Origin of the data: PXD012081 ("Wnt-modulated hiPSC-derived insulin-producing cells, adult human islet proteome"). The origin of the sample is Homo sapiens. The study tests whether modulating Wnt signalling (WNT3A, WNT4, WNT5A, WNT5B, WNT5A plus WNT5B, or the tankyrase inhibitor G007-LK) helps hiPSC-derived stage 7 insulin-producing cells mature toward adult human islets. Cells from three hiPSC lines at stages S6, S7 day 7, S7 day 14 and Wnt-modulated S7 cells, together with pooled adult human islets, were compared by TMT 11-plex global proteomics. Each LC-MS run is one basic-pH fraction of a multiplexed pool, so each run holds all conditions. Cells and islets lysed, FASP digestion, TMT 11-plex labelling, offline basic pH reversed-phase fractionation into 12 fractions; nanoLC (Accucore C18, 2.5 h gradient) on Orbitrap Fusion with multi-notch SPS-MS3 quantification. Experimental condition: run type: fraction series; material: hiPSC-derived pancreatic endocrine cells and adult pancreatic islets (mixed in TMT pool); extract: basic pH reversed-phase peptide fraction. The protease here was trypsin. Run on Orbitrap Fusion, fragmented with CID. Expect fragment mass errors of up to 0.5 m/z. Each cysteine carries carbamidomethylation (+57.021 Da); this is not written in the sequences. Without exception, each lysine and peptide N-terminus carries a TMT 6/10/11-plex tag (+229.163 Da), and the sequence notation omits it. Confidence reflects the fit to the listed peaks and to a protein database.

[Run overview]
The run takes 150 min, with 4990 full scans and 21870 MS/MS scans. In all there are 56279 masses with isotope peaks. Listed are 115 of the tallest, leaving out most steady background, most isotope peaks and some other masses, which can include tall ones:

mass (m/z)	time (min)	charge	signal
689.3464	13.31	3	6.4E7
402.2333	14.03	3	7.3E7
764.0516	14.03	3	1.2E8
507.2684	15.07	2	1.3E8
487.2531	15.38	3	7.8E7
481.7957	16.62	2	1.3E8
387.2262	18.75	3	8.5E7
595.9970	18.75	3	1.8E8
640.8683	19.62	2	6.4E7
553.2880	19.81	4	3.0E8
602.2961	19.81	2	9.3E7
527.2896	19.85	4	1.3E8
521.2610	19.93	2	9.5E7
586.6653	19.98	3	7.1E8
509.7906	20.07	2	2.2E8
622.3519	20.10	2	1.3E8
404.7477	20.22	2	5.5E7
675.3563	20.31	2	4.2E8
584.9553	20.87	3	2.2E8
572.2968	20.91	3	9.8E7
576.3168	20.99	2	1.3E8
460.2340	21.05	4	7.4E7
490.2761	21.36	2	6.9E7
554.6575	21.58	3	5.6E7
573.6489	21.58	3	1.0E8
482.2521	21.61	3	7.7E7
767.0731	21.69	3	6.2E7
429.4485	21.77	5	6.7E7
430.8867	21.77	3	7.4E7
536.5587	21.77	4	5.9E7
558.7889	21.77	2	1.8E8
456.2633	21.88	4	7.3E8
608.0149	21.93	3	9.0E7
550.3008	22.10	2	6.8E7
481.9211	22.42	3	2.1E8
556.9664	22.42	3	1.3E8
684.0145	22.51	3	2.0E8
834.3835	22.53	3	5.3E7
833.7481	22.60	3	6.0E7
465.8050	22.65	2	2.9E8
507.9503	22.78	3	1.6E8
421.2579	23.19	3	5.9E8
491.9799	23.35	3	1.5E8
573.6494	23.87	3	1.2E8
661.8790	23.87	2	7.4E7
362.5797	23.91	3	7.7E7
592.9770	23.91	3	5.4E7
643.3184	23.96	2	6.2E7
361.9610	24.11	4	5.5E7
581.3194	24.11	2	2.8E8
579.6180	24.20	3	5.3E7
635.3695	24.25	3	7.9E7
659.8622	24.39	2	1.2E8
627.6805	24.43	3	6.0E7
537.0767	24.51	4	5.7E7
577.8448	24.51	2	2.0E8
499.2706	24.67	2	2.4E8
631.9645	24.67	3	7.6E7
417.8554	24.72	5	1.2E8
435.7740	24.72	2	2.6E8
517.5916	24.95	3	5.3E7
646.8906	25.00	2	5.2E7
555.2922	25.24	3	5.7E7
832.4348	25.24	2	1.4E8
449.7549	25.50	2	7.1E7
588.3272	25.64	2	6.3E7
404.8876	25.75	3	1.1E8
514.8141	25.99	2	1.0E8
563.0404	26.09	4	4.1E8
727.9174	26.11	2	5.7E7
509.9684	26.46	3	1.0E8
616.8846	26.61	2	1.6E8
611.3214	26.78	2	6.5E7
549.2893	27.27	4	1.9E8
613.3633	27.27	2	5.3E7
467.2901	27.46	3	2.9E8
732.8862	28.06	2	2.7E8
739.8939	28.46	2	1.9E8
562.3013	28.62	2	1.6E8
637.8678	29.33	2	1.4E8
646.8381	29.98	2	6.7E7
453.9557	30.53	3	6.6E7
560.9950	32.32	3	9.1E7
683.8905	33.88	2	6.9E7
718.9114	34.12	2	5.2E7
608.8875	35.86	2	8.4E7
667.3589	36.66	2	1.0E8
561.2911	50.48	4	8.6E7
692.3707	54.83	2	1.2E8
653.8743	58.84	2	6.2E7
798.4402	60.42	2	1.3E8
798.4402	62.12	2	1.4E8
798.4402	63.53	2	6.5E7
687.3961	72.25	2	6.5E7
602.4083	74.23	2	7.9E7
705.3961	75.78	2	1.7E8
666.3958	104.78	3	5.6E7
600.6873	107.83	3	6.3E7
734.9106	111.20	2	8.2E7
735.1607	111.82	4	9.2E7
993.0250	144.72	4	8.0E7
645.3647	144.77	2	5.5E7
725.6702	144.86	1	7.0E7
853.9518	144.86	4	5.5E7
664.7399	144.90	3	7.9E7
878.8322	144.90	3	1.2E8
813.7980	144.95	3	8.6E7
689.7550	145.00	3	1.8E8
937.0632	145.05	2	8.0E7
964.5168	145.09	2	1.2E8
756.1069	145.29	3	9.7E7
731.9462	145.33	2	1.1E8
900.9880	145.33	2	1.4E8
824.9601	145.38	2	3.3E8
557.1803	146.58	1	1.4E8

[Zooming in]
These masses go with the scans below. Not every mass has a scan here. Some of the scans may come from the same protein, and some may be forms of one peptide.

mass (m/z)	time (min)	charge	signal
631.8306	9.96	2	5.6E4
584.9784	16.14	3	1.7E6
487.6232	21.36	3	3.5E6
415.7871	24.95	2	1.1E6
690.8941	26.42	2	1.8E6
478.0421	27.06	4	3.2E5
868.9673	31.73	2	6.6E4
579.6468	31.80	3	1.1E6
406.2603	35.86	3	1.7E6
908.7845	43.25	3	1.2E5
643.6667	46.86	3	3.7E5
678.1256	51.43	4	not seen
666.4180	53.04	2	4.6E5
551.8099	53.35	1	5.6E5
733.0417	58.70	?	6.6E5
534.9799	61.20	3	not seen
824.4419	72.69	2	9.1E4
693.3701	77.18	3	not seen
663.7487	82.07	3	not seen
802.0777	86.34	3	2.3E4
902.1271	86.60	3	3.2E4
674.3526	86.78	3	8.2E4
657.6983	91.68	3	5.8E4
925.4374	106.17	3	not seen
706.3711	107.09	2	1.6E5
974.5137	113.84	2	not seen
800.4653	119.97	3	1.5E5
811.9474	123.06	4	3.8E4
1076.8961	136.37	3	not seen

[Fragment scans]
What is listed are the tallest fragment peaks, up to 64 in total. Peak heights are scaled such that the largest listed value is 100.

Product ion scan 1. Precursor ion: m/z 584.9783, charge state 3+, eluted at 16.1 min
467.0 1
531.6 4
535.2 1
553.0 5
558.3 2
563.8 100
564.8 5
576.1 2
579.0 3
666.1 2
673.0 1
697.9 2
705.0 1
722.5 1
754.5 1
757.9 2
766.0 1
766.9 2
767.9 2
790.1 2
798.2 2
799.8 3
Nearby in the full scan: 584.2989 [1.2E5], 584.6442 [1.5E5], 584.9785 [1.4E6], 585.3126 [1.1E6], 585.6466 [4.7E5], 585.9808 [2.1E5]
Best candidate: DTKEEM(+15.99)GELAR, 0.90
From: Unconventional myosin-XVIIIa (MYO18A, Q92614)
Annotation: 531.6 = b(5)(2+), 697.9 = b(8)(2+), 790.1 = b(10)(2+)

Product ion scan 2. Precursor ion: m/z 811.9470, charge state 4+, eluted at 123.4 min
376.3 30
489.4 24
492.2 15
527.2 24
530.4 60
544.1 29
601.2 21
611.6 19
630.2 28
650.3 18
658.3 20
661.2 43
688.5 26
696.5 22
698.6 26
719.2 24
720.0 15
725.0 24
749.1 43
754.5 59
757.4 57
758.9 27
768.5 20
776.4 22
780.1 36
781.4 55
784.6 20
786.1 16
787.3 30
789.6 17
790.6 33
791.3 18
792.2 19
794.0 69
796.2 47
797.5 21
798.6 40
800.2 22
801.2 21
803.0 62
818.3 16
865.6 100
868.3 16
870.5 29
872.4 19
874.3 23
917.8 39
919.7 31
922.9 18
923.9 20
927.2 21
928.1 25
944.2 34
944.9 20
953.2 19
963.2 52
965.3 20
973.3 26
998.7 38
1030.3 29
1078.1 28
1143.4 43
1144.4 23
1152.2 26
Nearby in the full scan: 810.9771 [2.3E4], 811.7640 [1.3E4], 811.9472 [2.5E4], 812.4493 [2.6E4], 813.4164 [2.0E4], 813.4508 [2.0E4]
Best candidate: RGSVTVLSGYAADEITHCIRPQDIK, 0.65
From: RNA demethylase ALKBH5 (ALKBH5, Q6P6C2), if the peptide is right
Annotation: 376.3 = y(1), 489.4 = y(2), 530.4 = b(3), 544.1 = b(9)(2+), 661.2 = b(11)(2+), 696.5 = b(12)(2+), 698.6 = y(9)(2+), 749.1 = y(10)(2+), 818.3 = b(14)(2+), 919.7 = b(23)(3+), 963.2 = y(14)(2+), 998.7 = y(15)(2+), 1152.2 = y(18)(2+)

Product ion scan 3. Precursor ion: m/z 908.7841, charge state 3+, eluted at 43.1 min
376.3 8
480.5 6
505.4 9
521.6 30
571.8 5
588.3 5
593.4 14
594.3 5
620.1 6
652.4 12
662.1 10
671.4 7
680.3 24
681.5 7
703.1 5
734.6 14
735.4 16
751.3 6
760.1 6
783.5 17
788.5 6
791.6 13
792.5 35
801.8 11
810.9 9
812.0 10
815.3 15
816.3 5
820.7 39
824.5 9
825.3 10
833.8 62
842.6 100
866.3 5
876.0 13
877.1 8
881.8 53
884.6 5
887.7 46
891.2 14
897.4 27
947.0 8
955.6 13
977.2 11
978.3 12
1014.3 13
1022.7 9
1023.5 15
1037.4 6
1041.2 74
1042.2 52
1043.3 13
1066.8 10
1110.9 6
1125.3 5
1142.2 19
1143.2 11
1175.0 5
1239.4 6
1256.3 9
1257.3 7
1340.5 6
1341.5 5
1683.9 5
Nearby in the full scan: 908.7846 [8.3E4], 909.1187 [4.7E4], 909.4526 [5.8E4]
Best candidate: LHISPSNM(+15.99)TNQNTPEYM(+15.99)EK, 0.99
From: Histone deacetylase 2 (HDAC2, Q92769)
Annotation: 376.3 = y(1), 505.4 = y(2), 571.8 = y(7)(2+), 593.4 = b(3), 594.3 = b(3) isotope, 652.4 = y(3) or a(4), 680.3 = b(4), 681.5 = b(4) isotope, 735.4 = b(11)(2+), 815.3 = y(4), 816.3 = y(4) isotope, 833.8 = b(13)-H2O(2+) or b(13)-NH3(2+), 842.6 = b(13)(2+), 881.8 = b(14)-H2O(2+), 891.2 = b(14)(2+), 955.6 = b(15)(2+), 978.3 = b(7), 1014.3 = y(15)-NH3(2+) or y(15)-H2O(2+), 1022.7 = y(15)(2+), 1037.4 = b(16)(2+), 1041.2 = y(6), 1042.2 = y(6) isotope, 1066.8 = y(16)(2+), 1110.9 = b(17)(2+), 1142.2 = y(7), 1143.2 = y(7) isotope, 1175.0 = b(18)(2+), 1239.4 = y(8)-NH3, 1256.3 = y(8), 1257.3 = y(8) isotope, 1340.5 = b(10), 1341.5 = b(10) isotope, 1683.9 = b(13)

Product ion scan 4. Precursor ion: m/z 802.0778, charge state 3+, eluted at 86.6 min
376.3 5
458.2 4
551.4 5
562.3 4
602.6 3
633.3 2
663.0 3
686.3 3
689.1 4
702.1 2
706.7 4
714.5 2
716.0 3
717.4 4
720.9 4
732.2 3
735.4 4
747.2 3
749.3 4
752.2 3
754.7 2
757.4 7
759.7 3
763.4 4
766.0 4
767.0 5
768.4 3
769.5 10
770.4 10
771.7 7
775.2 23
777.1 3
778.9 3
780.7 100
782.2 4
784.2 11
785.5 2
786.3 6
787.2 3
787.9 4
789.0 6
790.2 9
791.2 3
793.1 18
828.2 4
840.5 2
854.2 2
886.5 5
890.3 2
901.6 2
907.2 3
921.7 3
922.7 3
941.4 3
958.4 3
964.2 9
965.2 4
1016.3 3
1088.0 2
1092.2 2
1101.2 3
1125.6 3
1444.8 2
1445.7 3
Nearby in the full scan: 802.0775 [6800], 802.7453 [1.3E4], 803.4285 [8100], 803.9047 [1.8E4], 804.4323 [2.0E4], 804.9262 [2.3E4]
Best candidate: IENLELM(+15.99)SQHGCNAWK, 0.99
From: Pre-mRNA-splicing factor SPF27 (BCAS2, O75934)
Annotation: 376.3 = y(1), 562.3 = y(2), 633.3 = y(3), 720.9 = b(10)(2+), 780.7 = y(11)-NH3(2+), 789.0 = y(11)(2+), 886.5 = b(13)(2+), 941.4 = b(6), 964.2 = y(6), 965.2 = y(6) isotope

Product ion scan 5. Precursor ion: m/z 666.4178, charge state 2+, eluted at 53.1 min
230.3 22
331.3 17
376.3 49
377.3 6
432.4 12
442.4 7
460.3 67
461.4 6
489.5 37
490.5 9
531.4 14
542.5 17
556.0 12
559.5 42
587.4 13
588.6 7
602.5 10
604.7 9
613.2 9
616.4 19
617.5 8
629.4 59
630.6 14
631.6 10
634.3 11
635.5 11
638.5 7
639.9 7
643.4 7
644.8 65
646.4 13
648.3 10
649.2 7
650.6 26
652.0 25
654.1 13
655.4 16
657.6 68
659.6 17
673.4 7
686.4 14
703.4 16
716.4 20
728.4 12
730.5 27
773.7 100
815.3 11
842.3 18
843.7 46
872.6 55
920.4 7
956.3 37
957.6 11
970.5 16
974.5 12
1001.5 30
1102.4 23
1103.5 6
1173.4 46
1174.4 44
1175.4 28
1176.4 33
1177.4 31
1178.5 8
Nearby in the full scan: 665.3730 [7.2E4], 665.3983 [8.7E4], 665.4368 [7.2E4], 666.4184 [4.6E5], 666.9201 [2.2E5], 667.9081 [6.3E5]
Best candidate: TEVGGGILK, 0.99
From: Transmembrane protein 51 (TMEM51, Q9NW97)
Annotation: 331.3 = b(1), 376.3 = y(1), 377.3 = y(1) isotope, 432.4 = a(2), 442.4 = b(2)-H2O, 460.3 = b(2), 461.4 = b(2) isotope, 489.5 = y(2), 490.5 = y(2) isotope, 531.4 = a(3), 559.5 = b(3), 602.5 = y(3), 616.4 = b(4), 617.5 = b(4) isotope, 655.4 = b(5)-H2O, 657.6 = parent-H2O(2+), 659.6 = y(4), 673.4 = b(5), 716.4 = y(5), 730.5 = b(6), 773.7 = y(6), 843.7 = b(7), 872.6 = y(7), 1001.5 = y(8)

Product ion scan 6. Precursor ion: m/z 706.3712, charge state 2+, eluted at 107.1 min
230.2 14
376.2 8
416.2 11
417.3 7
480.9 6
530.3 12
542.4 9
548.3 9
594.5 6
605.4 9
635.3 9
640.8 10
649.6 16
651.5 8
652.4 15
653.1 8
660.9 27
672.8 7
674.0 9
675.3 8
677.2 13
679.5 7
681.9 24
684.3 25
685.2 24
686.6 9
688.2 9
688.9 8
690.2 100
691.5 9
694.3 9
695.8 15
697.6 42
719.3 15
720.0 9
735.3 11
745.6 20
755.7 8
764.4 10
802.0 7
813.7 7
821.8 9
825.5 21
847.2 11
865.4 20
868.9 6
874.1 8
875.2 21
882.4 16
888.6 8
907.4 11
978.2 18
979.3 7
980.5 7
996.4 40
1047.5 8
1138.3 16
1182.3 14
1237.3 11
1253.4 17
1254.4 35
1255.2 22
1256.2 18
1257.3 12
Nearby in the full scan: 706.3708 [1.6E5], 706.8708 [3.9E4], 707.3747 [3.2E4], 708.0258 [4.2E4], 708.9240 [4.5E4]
Best candidate: WNFSTLCVR, 0.99
From: Sialin (SLC17A5, Q9NRA2)
Annotation: 416.2 = b(1), 530.3 = b(2), 677.2 = b(3), 697.6 = parent-H2O(2+), 735.3 = y(6), 764.4 = b(4), 847.2 = b(5)-H2O, 865.4 = b(5), 882.4 = y(7), 996.4 = y(8), 1138.3 = b(7)

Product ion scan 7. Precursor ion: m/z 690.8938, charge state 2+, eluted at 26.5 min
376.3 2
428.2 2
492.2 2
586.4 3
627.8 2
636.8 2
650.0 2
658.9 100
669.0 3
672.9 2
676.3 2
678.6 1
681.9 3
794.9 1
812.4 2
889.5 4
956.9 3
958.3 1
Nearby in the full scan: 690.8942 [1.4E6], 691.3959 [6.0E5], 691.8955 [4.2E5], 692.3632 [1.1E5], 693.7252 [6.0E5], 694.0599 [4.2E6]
Best candidate: M(+15.99)DTTTPLK, 0.90
From: Negative elongation factor A (NELFA, Q9H3P2)
Annotation: 376.3 = y(1), 492.2 = b(2), 586.4 = y(3), 676.3 = b(4)-H2O, 681.9 = parent-H2O(2+), 889.5 = y(6)

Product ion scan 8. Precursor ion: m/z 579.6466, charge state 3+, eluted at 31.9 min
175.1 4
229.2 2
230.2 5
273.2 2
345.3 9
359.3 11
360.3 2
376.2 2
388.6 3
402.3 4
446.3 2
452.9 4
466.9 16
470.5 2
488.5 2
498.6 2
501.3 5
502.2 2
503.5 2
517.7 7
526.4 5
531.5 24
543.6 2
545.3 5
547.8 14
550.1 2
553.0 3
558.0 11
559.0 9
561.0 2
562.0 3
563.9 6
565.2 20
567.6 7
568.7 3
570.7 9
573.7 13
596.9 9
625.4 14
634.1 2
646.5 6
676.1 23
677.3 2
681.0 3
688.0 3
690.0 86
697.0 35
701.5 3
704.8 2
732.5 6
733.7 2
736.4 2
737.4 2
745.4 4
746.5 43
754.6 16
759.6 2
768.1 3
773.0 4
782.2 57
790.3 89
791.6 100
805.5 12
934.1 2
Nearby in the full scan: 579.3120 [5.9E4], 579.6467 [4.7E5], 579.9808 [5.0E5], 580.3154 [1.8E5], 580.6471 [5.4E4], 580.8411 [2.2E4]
Relative to scan 1, the neutral mass is about 16.00 Da lighter. Recurring here: that scan's b(5)(2+). Moved by the same mass, divided by the ion's charge: scan 1's b(8)(2+) to 690.0, b(10)(2+) to 782.2.
Best candidate: DTKEEMGELAR, 0.99
From: Unconventional myosin-XVIIIa (MYO18A, Q92614)
Annotation: 175.1 = y(1), 345.3 = b(1), 359.3 = y(3), 360.3 = y(3) isotope, 466.9 = b(4)(2+), 531.5 = b(5)(2+), 545.3 = y(5), 573.7 = parent-H2O(3+), 596.9 = b(6)(2+), 625.4 = b(7)(2+), 646.5 = y(9)(2+), 690.0 = b(8)(2+), 697.0 = y(10)(2+), 746.5 = b(9)(2+), 782.2 = b(10)(2+), 805.5 = y(7)

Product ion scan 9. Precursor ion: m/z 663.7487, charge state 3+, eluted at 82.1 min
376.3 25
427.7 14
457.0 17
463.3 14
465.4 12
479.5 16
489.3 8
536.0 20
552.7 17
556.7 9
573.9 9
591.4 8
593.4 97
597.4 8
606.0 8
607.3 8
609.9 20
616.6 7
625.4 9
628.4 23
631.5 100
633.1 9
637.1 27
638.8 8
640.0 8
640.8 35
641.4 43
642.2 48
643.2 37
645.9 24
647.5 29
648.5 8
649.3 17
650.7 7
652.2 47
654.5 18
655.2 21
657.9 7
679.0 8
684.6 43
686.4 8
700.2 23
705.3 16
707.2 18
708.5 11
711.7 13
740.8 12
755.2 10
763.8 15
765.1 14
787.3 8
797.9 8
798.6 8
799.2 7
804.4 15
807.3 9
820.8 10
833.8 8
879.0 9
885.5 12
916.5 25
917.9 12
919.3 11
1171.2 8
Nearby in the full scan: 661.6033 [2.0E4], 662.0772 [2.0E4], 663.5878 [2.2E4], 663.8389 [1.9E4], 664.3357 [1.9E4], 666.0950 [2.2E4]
Best candidate: KIGSLIDVNQSK, 0.99
From: Protein mago nashi homolog 2 (MAGOHB, Q96A72) (or a close relative)
Annotation: 376.3 = y(1), 463.3 = y(2), 479.5 = b(5)(2+), 536.0 = b(6)(2+), 591.4 = y(3), 593.4 = b(7)(2+), 616.6 = y(9)(2+), 657.9 = parent-H2O(3+), 700.2 = b(9)(2+) or b(2), 705.3 = y(4), 763.8 = b(10)(2+), 787.3 = y(5)-NH3, 798.6 = b(11)-H2O(2+), 804.4 = y(5), 807.3 = b(11)(2+), 919.3 = y(6)

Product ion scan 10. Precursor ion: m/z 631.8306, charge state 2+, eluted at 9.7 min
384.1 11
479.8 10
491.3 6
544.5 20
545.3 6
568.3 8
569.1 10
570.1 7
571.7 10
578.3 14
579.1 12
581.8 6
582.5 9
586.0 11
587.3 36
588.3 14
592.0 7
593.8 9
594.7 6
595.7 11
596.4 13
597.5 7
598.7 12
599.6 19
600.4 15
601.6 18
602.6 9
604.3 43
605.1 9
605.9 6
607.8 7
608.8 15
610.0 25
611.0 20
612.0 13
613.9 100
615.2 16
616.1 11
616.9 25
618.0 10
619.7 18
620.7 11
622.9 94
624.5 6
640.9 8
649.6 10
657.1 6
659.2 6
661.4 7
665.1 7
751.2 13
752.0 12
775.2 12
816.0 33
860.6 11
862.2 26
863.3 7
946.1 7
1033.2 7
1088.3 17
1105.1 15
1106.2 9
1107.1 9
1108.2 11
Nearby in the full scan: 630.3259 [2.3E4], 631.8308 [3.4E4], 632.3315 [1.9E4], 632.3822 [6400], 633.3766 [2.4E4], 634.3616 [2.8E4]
Best candidate: SSSLGNSPER, 0.99
From: Alpha-tubulin N-acetyltransferase 1 (ATAT1, Q5SQI0)
Annotation: 491.3 = b(3), 586.0 = b(4)-H2O, 604.3 = b(4), 622.9 = parent-H2O(2+), 659.2 = y(6), 661.4 = b(5), 775.2 = b(6), 862.2 = b(7), 863.3 = b(7) isotope, 946.1 = y(9), 1088.3 = b(9)

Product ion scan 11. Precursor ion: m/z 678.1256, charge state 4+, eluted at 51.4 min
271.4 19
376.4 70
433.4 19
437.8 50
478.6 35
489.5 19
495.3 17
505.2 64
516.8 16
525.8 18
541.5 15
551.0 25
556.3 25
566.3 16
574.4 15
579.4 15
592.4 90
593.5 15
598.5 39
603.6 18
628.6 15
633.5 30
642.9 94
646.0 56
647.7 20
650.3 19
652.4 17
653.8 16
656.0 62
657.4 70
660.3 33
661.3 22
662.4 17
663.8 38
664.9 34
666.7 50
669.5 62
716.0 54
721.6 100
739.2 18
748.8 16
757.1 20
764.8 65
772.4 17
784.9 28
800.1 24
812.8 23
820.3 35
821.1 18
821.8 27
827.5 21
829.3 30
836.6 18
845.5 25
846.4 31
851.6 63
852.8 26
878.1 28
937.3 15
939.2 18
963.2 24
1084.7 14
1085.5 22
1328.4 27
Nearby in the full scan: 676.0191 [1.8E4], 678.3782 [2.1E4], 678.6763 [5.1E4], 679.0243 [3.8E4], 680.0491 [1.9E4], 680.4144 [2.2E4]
Best candidate: QHAFNQLESDKLSPDRPIR, 0.99
From: Polypeptide N-acetylgalactosaminyltransferase 16 (GALNT16, Q8N428)
Annotation: 271.4 = y(4)(2+), 437.8 = y(9)(3+), 478.6 = b(6)(2+), 495.3 = b(2), 505.2 = y(11)(3+), 541.5 = y(4), 566.3 = b(3), 628.6 = y(14)(3+), 642.9 = b(9)(2+), 656.0 = y(9)(2+), 666.7 = y(15)(3+), 757.1 = y(11)(2+), 784.9 = y(18)(3+), 821.8 = y(12)(2+), 827.5 = b(5), 878.1 = y(13)(2+), 1085.5 = b(15)(2+)

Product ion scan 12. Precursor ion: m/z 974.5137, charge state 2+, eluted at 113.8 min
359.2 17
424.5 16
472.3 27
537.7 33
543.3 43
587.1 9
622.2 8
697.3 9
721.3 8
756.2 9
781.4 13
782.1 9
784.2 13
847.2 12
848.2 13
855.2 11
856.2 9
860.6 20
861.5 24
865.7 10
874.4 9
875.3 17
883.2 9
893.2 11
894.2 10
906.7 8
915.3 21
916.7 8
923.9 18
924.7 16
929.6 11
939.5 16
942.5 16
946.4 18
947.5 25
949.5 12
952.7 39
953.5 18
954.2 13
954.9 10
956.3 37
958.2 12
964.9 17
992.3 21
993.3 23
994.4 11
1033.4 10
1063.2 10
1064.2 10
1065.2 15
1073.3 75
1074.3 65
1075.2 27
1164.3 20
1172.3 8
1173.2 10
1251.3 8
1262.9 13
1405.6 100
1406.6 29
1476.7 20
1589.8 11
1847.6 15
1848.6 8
Best candidate: ELAPGSPIASVSFGACR, 0.99
From: DNA oxidative demethylase ALKBH2 (ALKBH2, Q6NS38)
Annotation: 359.2 = b(1), 472.3 = b(2), 543.3 = b(3), 622.2 = b(4)-H2O, 697.3 = y(6) or b(5), 1405.6 = y(14), 1406.6 = y(14) isotope, 1476.7 = y(15), 1589.8 = y(16)

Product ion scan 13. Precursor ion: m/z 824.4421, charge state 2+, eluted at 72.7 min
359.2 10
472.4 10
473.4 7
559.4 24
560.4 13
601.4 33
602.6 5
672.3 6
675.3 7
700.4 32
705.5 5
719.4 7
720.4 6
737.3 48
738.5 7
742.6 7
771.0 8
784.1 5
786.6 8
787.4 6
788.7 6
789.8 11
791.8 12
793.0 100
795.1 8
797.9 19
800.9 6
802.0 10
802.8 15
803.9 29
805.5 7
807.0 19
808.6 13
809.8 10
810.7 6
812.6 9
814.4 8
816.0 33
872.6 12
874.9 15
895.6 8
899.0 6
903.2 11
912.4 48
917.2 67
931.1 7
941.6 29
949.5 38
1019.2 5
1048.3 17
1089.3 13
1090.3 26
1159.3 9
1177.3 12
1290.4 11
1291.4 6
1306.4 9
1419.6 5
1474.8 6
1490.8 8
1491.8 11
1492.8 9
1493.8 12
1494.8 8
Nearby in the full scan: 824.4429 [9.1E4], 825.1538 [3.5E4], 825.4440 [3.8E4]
Best candidate: LSSLSSLGDSAPER, 0.90
From: Rho guanine nucleotide exchange factor 11 (ARHGEF11, O15085)
Annotation: 917.2 = b(7), 931.1 = y(9), 1089.3 = b(9)

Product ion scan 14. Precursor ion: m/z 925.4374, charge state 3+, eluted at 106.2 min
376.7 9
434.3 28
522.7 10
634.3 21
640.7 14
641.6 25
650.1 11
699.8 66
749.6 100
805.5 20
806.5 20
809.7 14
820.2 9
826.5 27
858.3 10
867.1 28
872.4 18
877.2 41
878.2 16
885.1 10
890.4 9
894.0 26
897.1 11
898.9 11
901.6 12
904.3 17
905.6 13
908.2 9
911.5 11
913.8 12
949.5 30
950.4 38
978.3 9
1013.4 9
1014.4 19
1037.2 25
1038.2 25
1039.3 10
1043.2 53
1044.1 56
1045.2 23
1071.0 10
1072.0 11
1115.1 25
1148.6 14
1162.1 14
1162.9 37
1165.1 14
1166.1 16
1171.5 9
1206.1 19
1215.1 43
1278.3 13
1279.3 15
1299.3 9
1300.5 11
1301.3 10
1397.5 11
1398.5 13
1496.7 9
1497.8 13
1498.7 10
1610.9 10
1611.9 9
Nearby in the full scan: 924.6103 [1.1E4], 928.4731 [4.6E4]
Best candidate: VM(+15.99)EM(+15.99)YQPSAVVLQCGADSLSGDR, 0.90
From: Histone deacetylase 2 (HDAC2, Q92769)
Annotation: 434.3 = y(4), 634.3 = y(6), 805.5 = b(12)(2+), 820.2 = y(8), 877.2 = y(9), 878.2 = y(9) isotope, 949.5 = b(14)(2+), 978.3 = b(15)(2+), 1013.4 = b(16)(2+), 1037.2 = y(10), 1043.2 = b(6), 1071.0 = b(17)(2+), 1162.1 = b(19)-H2O(2+), 1278.3 = y(12), 1300.5 = b(22)(2+), 1397.5 = b(10), 1496.7 = b(11)

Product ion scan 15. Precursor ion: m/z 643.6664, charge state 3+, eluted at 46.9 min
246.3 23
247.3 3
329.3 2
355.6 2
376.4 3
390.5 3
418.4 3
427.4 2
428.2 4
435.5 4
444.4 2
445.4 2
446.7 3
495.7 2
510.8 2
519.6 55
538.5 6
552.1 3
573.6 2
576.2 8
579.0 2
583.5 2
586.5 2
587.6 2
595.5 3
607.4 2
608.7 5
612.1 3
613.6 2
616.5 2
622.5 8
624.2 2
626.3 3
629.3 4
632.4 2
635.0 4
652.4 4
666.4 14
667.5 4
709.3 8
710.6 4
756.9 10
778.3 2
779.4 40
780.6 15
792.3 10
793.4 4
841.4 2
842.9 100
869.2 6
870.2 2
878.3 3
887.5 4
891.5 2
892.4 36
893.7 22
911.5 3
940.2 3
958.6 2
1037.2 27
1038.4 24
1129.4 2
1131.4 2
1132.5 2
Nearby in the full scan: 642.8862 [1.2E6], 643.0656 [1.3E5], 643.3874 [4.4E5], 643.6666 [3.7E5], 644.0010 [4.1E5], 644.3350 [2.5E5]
Best candidate: TTYALLPACGPHGDAR, 0.99
From: NAC-alpha domain-containing protein 1 (NACAD, O15069)
Annotation: 246.3 = y(2), 418.4 = y(4), 519.6 = y(10)(2+), 595.5 = b(3), 632.4 = y(12)(2+), 652.4 = y(6), 666.4 = b(4), 667.5 = b(4) isotope, 709.3 = y(7), 756.9 = b(12)(2+), 779.4 = b(5), 842.9 = b(14)(2+), 892.4 = b(6), 1037.2 = y(10)

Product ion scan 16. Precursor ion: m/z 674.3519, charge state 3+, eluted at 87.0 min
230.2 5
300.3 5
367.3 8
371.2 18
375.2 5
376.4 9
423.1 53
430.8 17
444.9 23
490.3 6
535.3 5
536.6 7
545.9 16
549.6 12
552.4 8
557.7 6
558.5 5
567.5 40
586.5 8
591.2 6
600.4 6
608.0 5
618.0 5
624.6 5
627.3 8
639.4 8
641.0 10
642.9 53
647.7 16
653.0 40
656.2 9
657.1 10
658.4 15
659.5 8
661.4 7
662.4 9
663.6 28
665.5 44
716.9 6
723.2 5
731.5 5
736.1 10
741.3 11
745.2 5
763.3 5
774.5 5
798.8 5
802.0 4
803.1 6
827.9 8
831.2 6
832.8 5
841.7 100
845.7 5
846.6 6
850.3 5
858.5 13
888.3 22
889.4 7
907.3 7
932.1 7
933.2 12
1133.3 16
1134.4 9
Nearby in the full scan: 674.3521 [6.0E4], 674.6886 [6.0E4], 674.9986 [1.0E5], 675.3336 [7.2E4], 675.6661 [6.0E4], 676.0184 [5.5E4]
Best candidate: HPYNFPEGNALTYIR, 0.99
From: Polypeptide N-acetylgalactosaminyltransferase 16 (GALNT16, Q8N428)
Annotation: 371.2 = b(4)(2+), 444.9 = b(5)(2+), 557.7 = b(7)(2+), 567.5 = y(10)(2+), 586.5 = b(8)(2+), 627.3 = b(3), 641.0 = y(11)(2+), 642.9 = b(9)(2+), 665.5 = y(5), 723.2 = b(4)-H2O, 736.1 = y(6), 741.3 = b(4), 827.9 = y(14)(2+), 850.3 = y(7), 858.5 = b(13)-H2O(2+), 888.3 = b(5), 907.3 = y(8), 1133.3 = y(10), 1134.4 = y(10) isotope

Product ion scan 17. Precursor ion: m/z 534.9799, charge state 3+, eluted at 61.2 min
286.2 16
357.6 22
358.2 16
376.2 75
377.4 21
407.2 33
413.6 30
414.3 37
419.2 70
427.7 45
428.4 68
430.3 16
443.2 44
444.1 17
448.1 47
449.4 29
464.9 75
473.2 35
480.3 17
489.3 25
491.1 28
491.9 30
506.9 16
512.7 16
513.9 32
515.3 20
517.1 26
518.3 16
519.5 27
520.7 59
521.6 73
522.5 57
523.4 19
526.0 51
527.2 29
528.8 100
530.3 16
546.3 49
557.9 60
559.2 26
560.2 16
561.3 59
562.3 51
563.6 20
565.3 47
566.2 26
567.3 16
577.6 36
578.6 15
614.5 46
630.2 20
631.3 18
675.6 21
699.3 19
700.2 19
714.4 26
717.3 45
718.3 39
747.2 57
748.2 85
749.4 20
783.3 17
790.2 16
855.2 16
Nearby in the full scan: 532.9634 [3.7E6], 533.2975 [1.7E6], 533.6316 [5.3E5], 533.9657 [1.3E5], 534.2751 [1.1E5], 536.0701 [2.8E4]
Best candidate: SHLFVDEGLK, 0.99
From: Intraflagellar transport protein 140 homolog (IFT140, Q96RY7)
Annotation: 376.2 = y(1), 407.2 = b(5)(2+), 464.9 = b(6)(2+), 489.3 = y(2), 546.3 = y(3), 557.9 = b(8)(2+), 614.5 = b(9)(2+), 675.6 = y(4), 714.4 = b(4)

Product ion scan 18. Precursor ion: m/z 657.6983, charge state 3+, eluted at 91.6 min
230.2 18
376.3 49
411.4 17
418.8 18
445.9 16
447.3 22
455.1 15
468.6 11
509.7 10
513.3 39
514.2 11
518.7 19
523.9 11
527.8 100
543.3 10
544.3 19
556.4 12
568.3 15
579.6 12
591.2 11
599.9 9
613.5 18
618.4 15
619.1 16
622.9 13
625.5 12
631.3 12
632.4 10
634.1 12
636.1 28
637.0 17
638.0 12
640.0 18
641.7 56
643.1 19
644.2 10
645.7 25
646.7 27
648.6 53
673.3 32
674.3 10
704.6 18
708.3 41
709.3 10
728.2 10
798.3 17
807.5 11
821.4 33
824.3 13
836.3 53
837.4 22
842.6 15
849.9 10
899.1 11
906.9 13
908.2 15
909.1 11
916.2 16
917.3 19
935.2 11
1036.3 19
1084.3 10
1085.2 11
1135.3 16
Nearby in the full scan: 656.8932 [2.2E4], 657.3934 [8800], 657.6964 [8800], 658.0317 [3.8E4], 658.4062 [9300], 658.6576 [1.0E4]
Best candidate: TLTYLSQVYCHK, 0.99
From: GPI-N-acetylgalactosamine transferase PGAP4 (PGAP4, Q9BRR3)
Annotation: 376.3 = y(1), 418.8 = y(4)(2+), 513.3 = y(2), 514.2 = y(2) isotope, 518.7 = b(7)(2+), 568.3 = b(8)(2+), 673.3 = y(3), 674.3 = y(3) isotope, 708.3 = b(4), 709.3 = b(4) isotope, 798.3 = b(11)(2+), 821.4 = b(5), 836.3 = y(4), 837.4 = y(4) isotope

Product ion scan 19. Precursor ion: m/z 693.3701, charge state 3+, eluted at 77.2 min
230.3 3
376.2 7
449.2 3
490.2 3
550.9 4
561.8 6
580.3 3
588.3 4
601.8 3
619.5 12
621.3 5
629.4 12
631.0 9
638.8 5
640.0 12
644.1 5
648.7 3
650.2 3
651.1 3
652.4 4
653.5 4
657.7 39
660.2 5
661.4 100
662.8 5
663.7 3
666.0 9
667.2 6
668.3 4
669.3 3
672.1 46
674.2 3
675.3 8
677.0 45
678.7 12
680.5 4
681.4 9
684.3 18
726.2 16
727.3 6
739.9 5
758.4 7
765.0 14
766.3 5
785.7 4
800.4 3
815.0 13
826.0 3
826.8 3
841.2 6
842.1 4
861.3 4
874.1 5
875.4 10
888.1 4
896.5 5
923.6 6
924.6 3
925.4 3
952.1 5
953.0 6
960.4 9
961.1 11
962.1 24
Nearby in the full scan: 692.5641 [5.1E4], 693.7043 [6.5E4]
Best candidate: VTGYDKDDYLFQR, 0.99
From: Hemicentin-1 (HMCN1, Q96RW7)
Annotation: 561.8 = b(6)(2+), 619.5 = b(7)(2+), 650.2 = b(4), 657.7 = y(8)(2+), 677.0 = b(8)(2+), 726.2 = y(5), 727.3 = y(5) isotope, 758.4 = b(9)(2+), 815.0 = b(10)(2+), 875.4 = y(12)(2+)

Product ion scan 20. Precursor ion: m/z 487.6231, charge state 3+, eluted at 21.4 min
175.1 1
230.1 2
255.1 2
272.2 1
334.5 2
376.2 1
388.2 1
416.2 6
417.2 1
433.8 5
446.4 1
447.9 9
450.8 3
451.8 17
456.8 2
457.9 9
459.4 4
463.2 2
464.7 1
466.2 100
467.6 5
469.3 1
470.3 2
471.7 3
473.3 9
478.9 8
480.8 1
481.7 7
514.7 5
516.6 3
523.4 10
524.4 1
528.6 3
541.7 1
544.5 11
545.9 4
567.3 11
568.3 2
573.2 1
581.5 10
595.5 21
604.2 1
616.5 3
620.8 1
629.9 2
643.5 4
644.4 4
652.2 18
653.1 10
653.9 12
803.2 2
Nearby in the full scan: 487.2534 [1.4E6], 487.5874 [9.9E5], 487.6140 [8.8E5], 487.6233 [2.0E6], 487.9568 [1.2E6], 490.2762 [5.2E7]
Best candidate: GEQPPRPVVPR, 0.99
From: Zinc finger protein 48 (ZNF48, Q96MX3)
Annotation: 255.1 = y(2)-NH3, 416.2 = b(2), 417.2 = b(2) isotope, 447.9 = b(6)(2+), 459.4 = y(8)(2+), 481.7 = parent-H2O(3+), 523.4 = y(9)(2+), 544.5 = b(3), 545.9 = b(8)(2+), 567.3 = y(5), 568.3 = y(5) isotope, 595.5 = b(9)(2+)

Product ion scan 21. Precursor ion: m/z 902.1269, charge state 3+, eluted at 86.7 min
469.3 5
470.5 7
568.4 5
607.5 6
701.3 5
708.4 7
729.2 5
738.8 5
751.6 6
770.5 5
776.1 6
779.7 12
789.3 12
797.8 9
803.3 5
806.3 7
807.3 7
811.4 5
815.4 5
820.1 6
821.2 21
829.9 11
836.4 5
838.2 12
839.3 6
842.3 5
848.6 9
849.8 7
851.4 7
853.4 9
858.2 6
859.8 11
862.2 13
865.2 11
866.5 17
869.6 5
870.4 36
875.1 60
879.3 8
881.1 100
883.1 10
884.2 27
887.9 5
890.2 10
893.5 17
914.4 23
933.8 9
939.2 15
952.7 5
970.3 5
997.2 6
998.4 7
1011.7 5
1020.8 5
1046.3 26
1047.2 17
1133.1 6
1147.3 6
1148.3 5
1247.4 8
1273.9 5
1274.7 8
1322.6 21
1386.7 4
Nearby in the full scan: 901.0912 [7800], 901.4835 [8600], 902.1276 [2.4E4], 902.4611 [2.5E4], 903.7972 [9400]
Best candidate: EQTLHTPVM(+15.99)M(+15.99)QTPQLTSTIMR, 0.90
From: Cohesin subunit SA-2 (STAG2, Q8N3U4)
Annotation: 701.3 = b(4), 779.7 = b(11)(2+), 803.3 = y(7)-H2O, 821.2 = y(7), 829.9 = b(12)(2+), 838.2 = b(5), 839.3 = b(5) isotope, 883.1 = y(15)(2+), 939.2 = b(6), 1046.3 = y(9), 1047.2 = y(9) isotope, 1147.3 = y(10), 1148.3 = y(10) isotope

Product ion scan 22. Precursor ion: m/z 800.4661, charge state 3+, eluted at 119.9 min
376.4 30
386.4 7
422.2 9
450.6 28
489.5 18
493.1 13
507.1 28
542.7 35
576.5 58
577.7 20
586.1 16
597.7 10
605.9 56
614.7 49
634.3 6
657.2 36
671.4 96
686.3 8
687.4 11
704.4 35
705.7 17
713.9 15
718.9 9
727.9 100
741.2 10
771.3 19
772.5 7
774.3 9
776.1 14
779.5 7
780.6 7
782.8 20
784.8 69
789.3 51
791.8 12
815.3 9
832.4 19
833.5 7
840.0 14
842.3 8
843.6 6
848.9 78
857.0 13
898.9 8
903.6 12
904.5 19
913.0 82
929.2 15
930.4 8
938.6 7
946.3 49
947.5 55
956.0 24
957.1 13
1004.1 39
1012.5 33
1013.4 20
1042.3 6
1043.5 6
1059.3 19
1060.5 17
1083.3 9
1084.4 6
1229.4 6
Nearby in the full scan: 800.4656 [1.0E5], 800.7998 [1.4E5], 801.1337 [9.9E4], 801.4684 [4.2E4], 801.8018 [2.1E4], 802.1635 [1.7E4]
Best candidate: LQYHAGLASGLLNQQSLK, 0.99
From: Mediator of RNA polymerase II transcription subunit 27 (MED27, Q6P2C8)
Annotation: 376.4 = y(1), 386.4 = b(4)(2+), 489.5 = y(2), 507.1 = b(7)(2+), 542.7 = b(8)(2+), 576.5 = y(3), 577.7 = y(3) isotope, 586.1 = b(9)(2+), 614.7 = b(10)(2+), 634.3 = b(3), 687.4 = y(4)-NH3, 704.4 = y(4), 727.9 = b(12)(2+), 771.3 = b(4), 772.5 = b(4) isotope, 779.5 = y(13)(2+), 784.8 = b(13)(2+), 815.3 = y(14)(2+) or y(5)-NH3, 832.4 = y(5), 833.5 = y(5) isotope, 842.3 = b(5), 848.9 = b(14)(2+), 903.6 = b(15)-H2O(2+), 913.0 = b(15)(2+), 946.3 = y(6), 956.0 = b(16)(2+) or y(16)-H2O(2+), 1012.5 = b(7) or b(17)(2+), 1059.3 = y(7), 1229.4 = y(9)

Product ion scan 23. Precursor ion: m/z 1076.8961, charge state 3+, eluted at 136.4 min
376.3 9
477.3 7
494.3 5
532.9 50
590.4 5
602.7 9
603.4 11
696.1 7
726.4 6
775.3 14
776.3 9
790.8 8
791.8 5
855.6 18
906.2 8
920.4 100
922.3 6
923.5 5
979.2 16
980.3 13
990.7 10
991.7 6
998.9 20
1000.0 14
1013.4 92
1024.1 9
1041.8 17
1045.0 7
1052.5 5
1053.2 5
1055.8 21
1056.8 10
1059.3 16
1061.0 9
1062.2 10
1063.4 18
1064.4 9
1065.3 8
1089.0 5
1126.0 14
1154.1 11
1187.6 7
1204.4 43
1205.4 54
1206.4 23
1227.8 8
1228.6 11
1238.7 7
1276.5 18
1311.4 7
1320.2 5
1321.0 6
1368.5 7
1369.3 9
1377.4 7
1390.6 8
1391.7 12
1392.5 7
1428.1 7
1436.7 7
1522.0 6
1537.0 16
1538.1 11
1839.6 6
Best candidate: TYPKDPYQEEEWPQGFGQLTK, 0.99
From: Lysosomal acid phosphatase (ACP2, P11117)
Annotation: 477.3 = y(2), 494.3 = b(2), 590.4 = y(3), 602.7 = y(9)(2+), 696.1 = y(10)(2+), 726.4 = b(8)(2+), 775.3 = y(5), 776.3 = y(5) isotope, 790.8 = b(9)(2+), 855.6 = b(10)(2+), 920.4 = b(11)(2+) or a(4), 922.3 = y(6), 979.2 = y(7), 1013.4 = b(12)(2+), 1052.5 = b(13)-H2O(2+), 1063.4 = b(5), 1064.4 = b(5) isotope, 1126.0 = b(14)(2+), 1154.1 = b(15)(2+), 1187.6 = y(9)-NH3, 1204.4 = y(9), 1227.8 = b(16)(2+), 1390.6 = y(10)

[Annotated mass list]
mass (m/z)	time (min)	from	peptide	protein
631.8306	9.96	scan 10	SSSLGNSPER	ATAT1
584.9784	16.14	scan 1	DTKEEM(+15.99)GELAR	MYO18A
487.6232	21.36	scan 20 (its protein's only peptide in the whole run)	GEQPPRPVVPR	ZNF48 (rests on one peptide)
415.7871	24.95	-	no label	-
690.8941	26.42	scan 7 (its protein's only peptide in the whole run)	M(+15.99)DTTTPLK	NELFA (rests on one peptide)
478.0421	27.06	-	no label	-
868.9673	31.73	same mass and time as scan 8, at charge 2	DTKEEMGELAR	MYO18A
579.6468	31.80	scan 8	DTKEEMGELAR	MYO18A
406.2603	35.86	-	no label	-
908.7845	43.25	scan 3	LHISPSNM(+15.99)TNQNTPEYM(+15.99)EK	HDAC2
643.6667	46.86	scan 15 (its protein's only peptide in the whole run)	TTYALLPACGPHGDAR	NACAD (rests on one peptide)
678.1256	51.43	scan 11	QHAFNQLESDKLSPDRPIR	GALNT16
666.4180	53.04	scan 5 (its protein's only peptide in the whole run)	TEVGGGILK	TMEM51 (rests on one peptide)
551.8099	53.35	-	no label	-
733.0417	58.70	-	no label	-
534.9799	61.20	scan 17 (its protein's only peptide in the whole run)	SHLFVDEGLK	IFT140 (rests on one peptide)
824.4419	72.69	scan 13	LSSLSSLGDSAPER	ARHGEF11
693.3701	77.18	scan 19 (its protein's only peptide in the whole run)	VTGYDKDDYLFQR	HMCN1 (rests on one peptide)
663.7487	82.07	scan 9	KIGSLIDVNQSK	MAGOHB (or a close relative)
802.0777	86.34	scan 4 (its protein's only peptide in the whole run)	IENLELM(+15.99)SQHGCNAWK	BCAS2 (rests on one peptide)
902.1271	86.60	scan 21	EQTLHTPVM(+15.99)M(+15.99)QTPQLTSTIMR	STAG2
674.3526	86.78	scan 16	HPYNFPEGNALTYIR	GALNT16
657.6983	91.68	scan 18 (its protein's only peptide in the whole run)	TLTYLSQVYCHK	PGAP4 (rests on one peptide)
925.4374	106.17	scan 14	VM(+15.99)EM(+15.99)YQPSAVVLQCGADSLSGDR	HDAC2
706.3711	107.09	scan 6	WNFSTLCVR	SLC17A5
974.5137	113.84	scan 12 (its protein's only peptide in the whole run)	ELAPGSPIASVSFGACR	ALKBH2 (rests on one peptide)
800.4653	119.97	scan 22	LQYHAGLASGLLNQQSLK	MED27
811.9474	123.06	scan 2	RGSVTVLSGYAADEITHCIRPQDIK (uncertain)	ALKBH5, if the peptide is right
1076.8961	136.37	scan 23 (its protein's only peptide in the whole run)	TYPKDPYQEEEWPQGFGQLTK	ACP2 (rests on one peptide)

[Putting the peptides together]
- Scans 3 and 14: 2 peptides of Histone deacetylase 2 (HDAC2, Q92769). These scans cover residues 249-271 and 344-362 of its 488 residues.
- Scans 11 and 16: 2 peptides of Polypeptide N-acetylgalactosaminyltransferase 16 (GALNT16, Q8N428). These scans cover residues 88-106 and 351-365 of its 558 residues.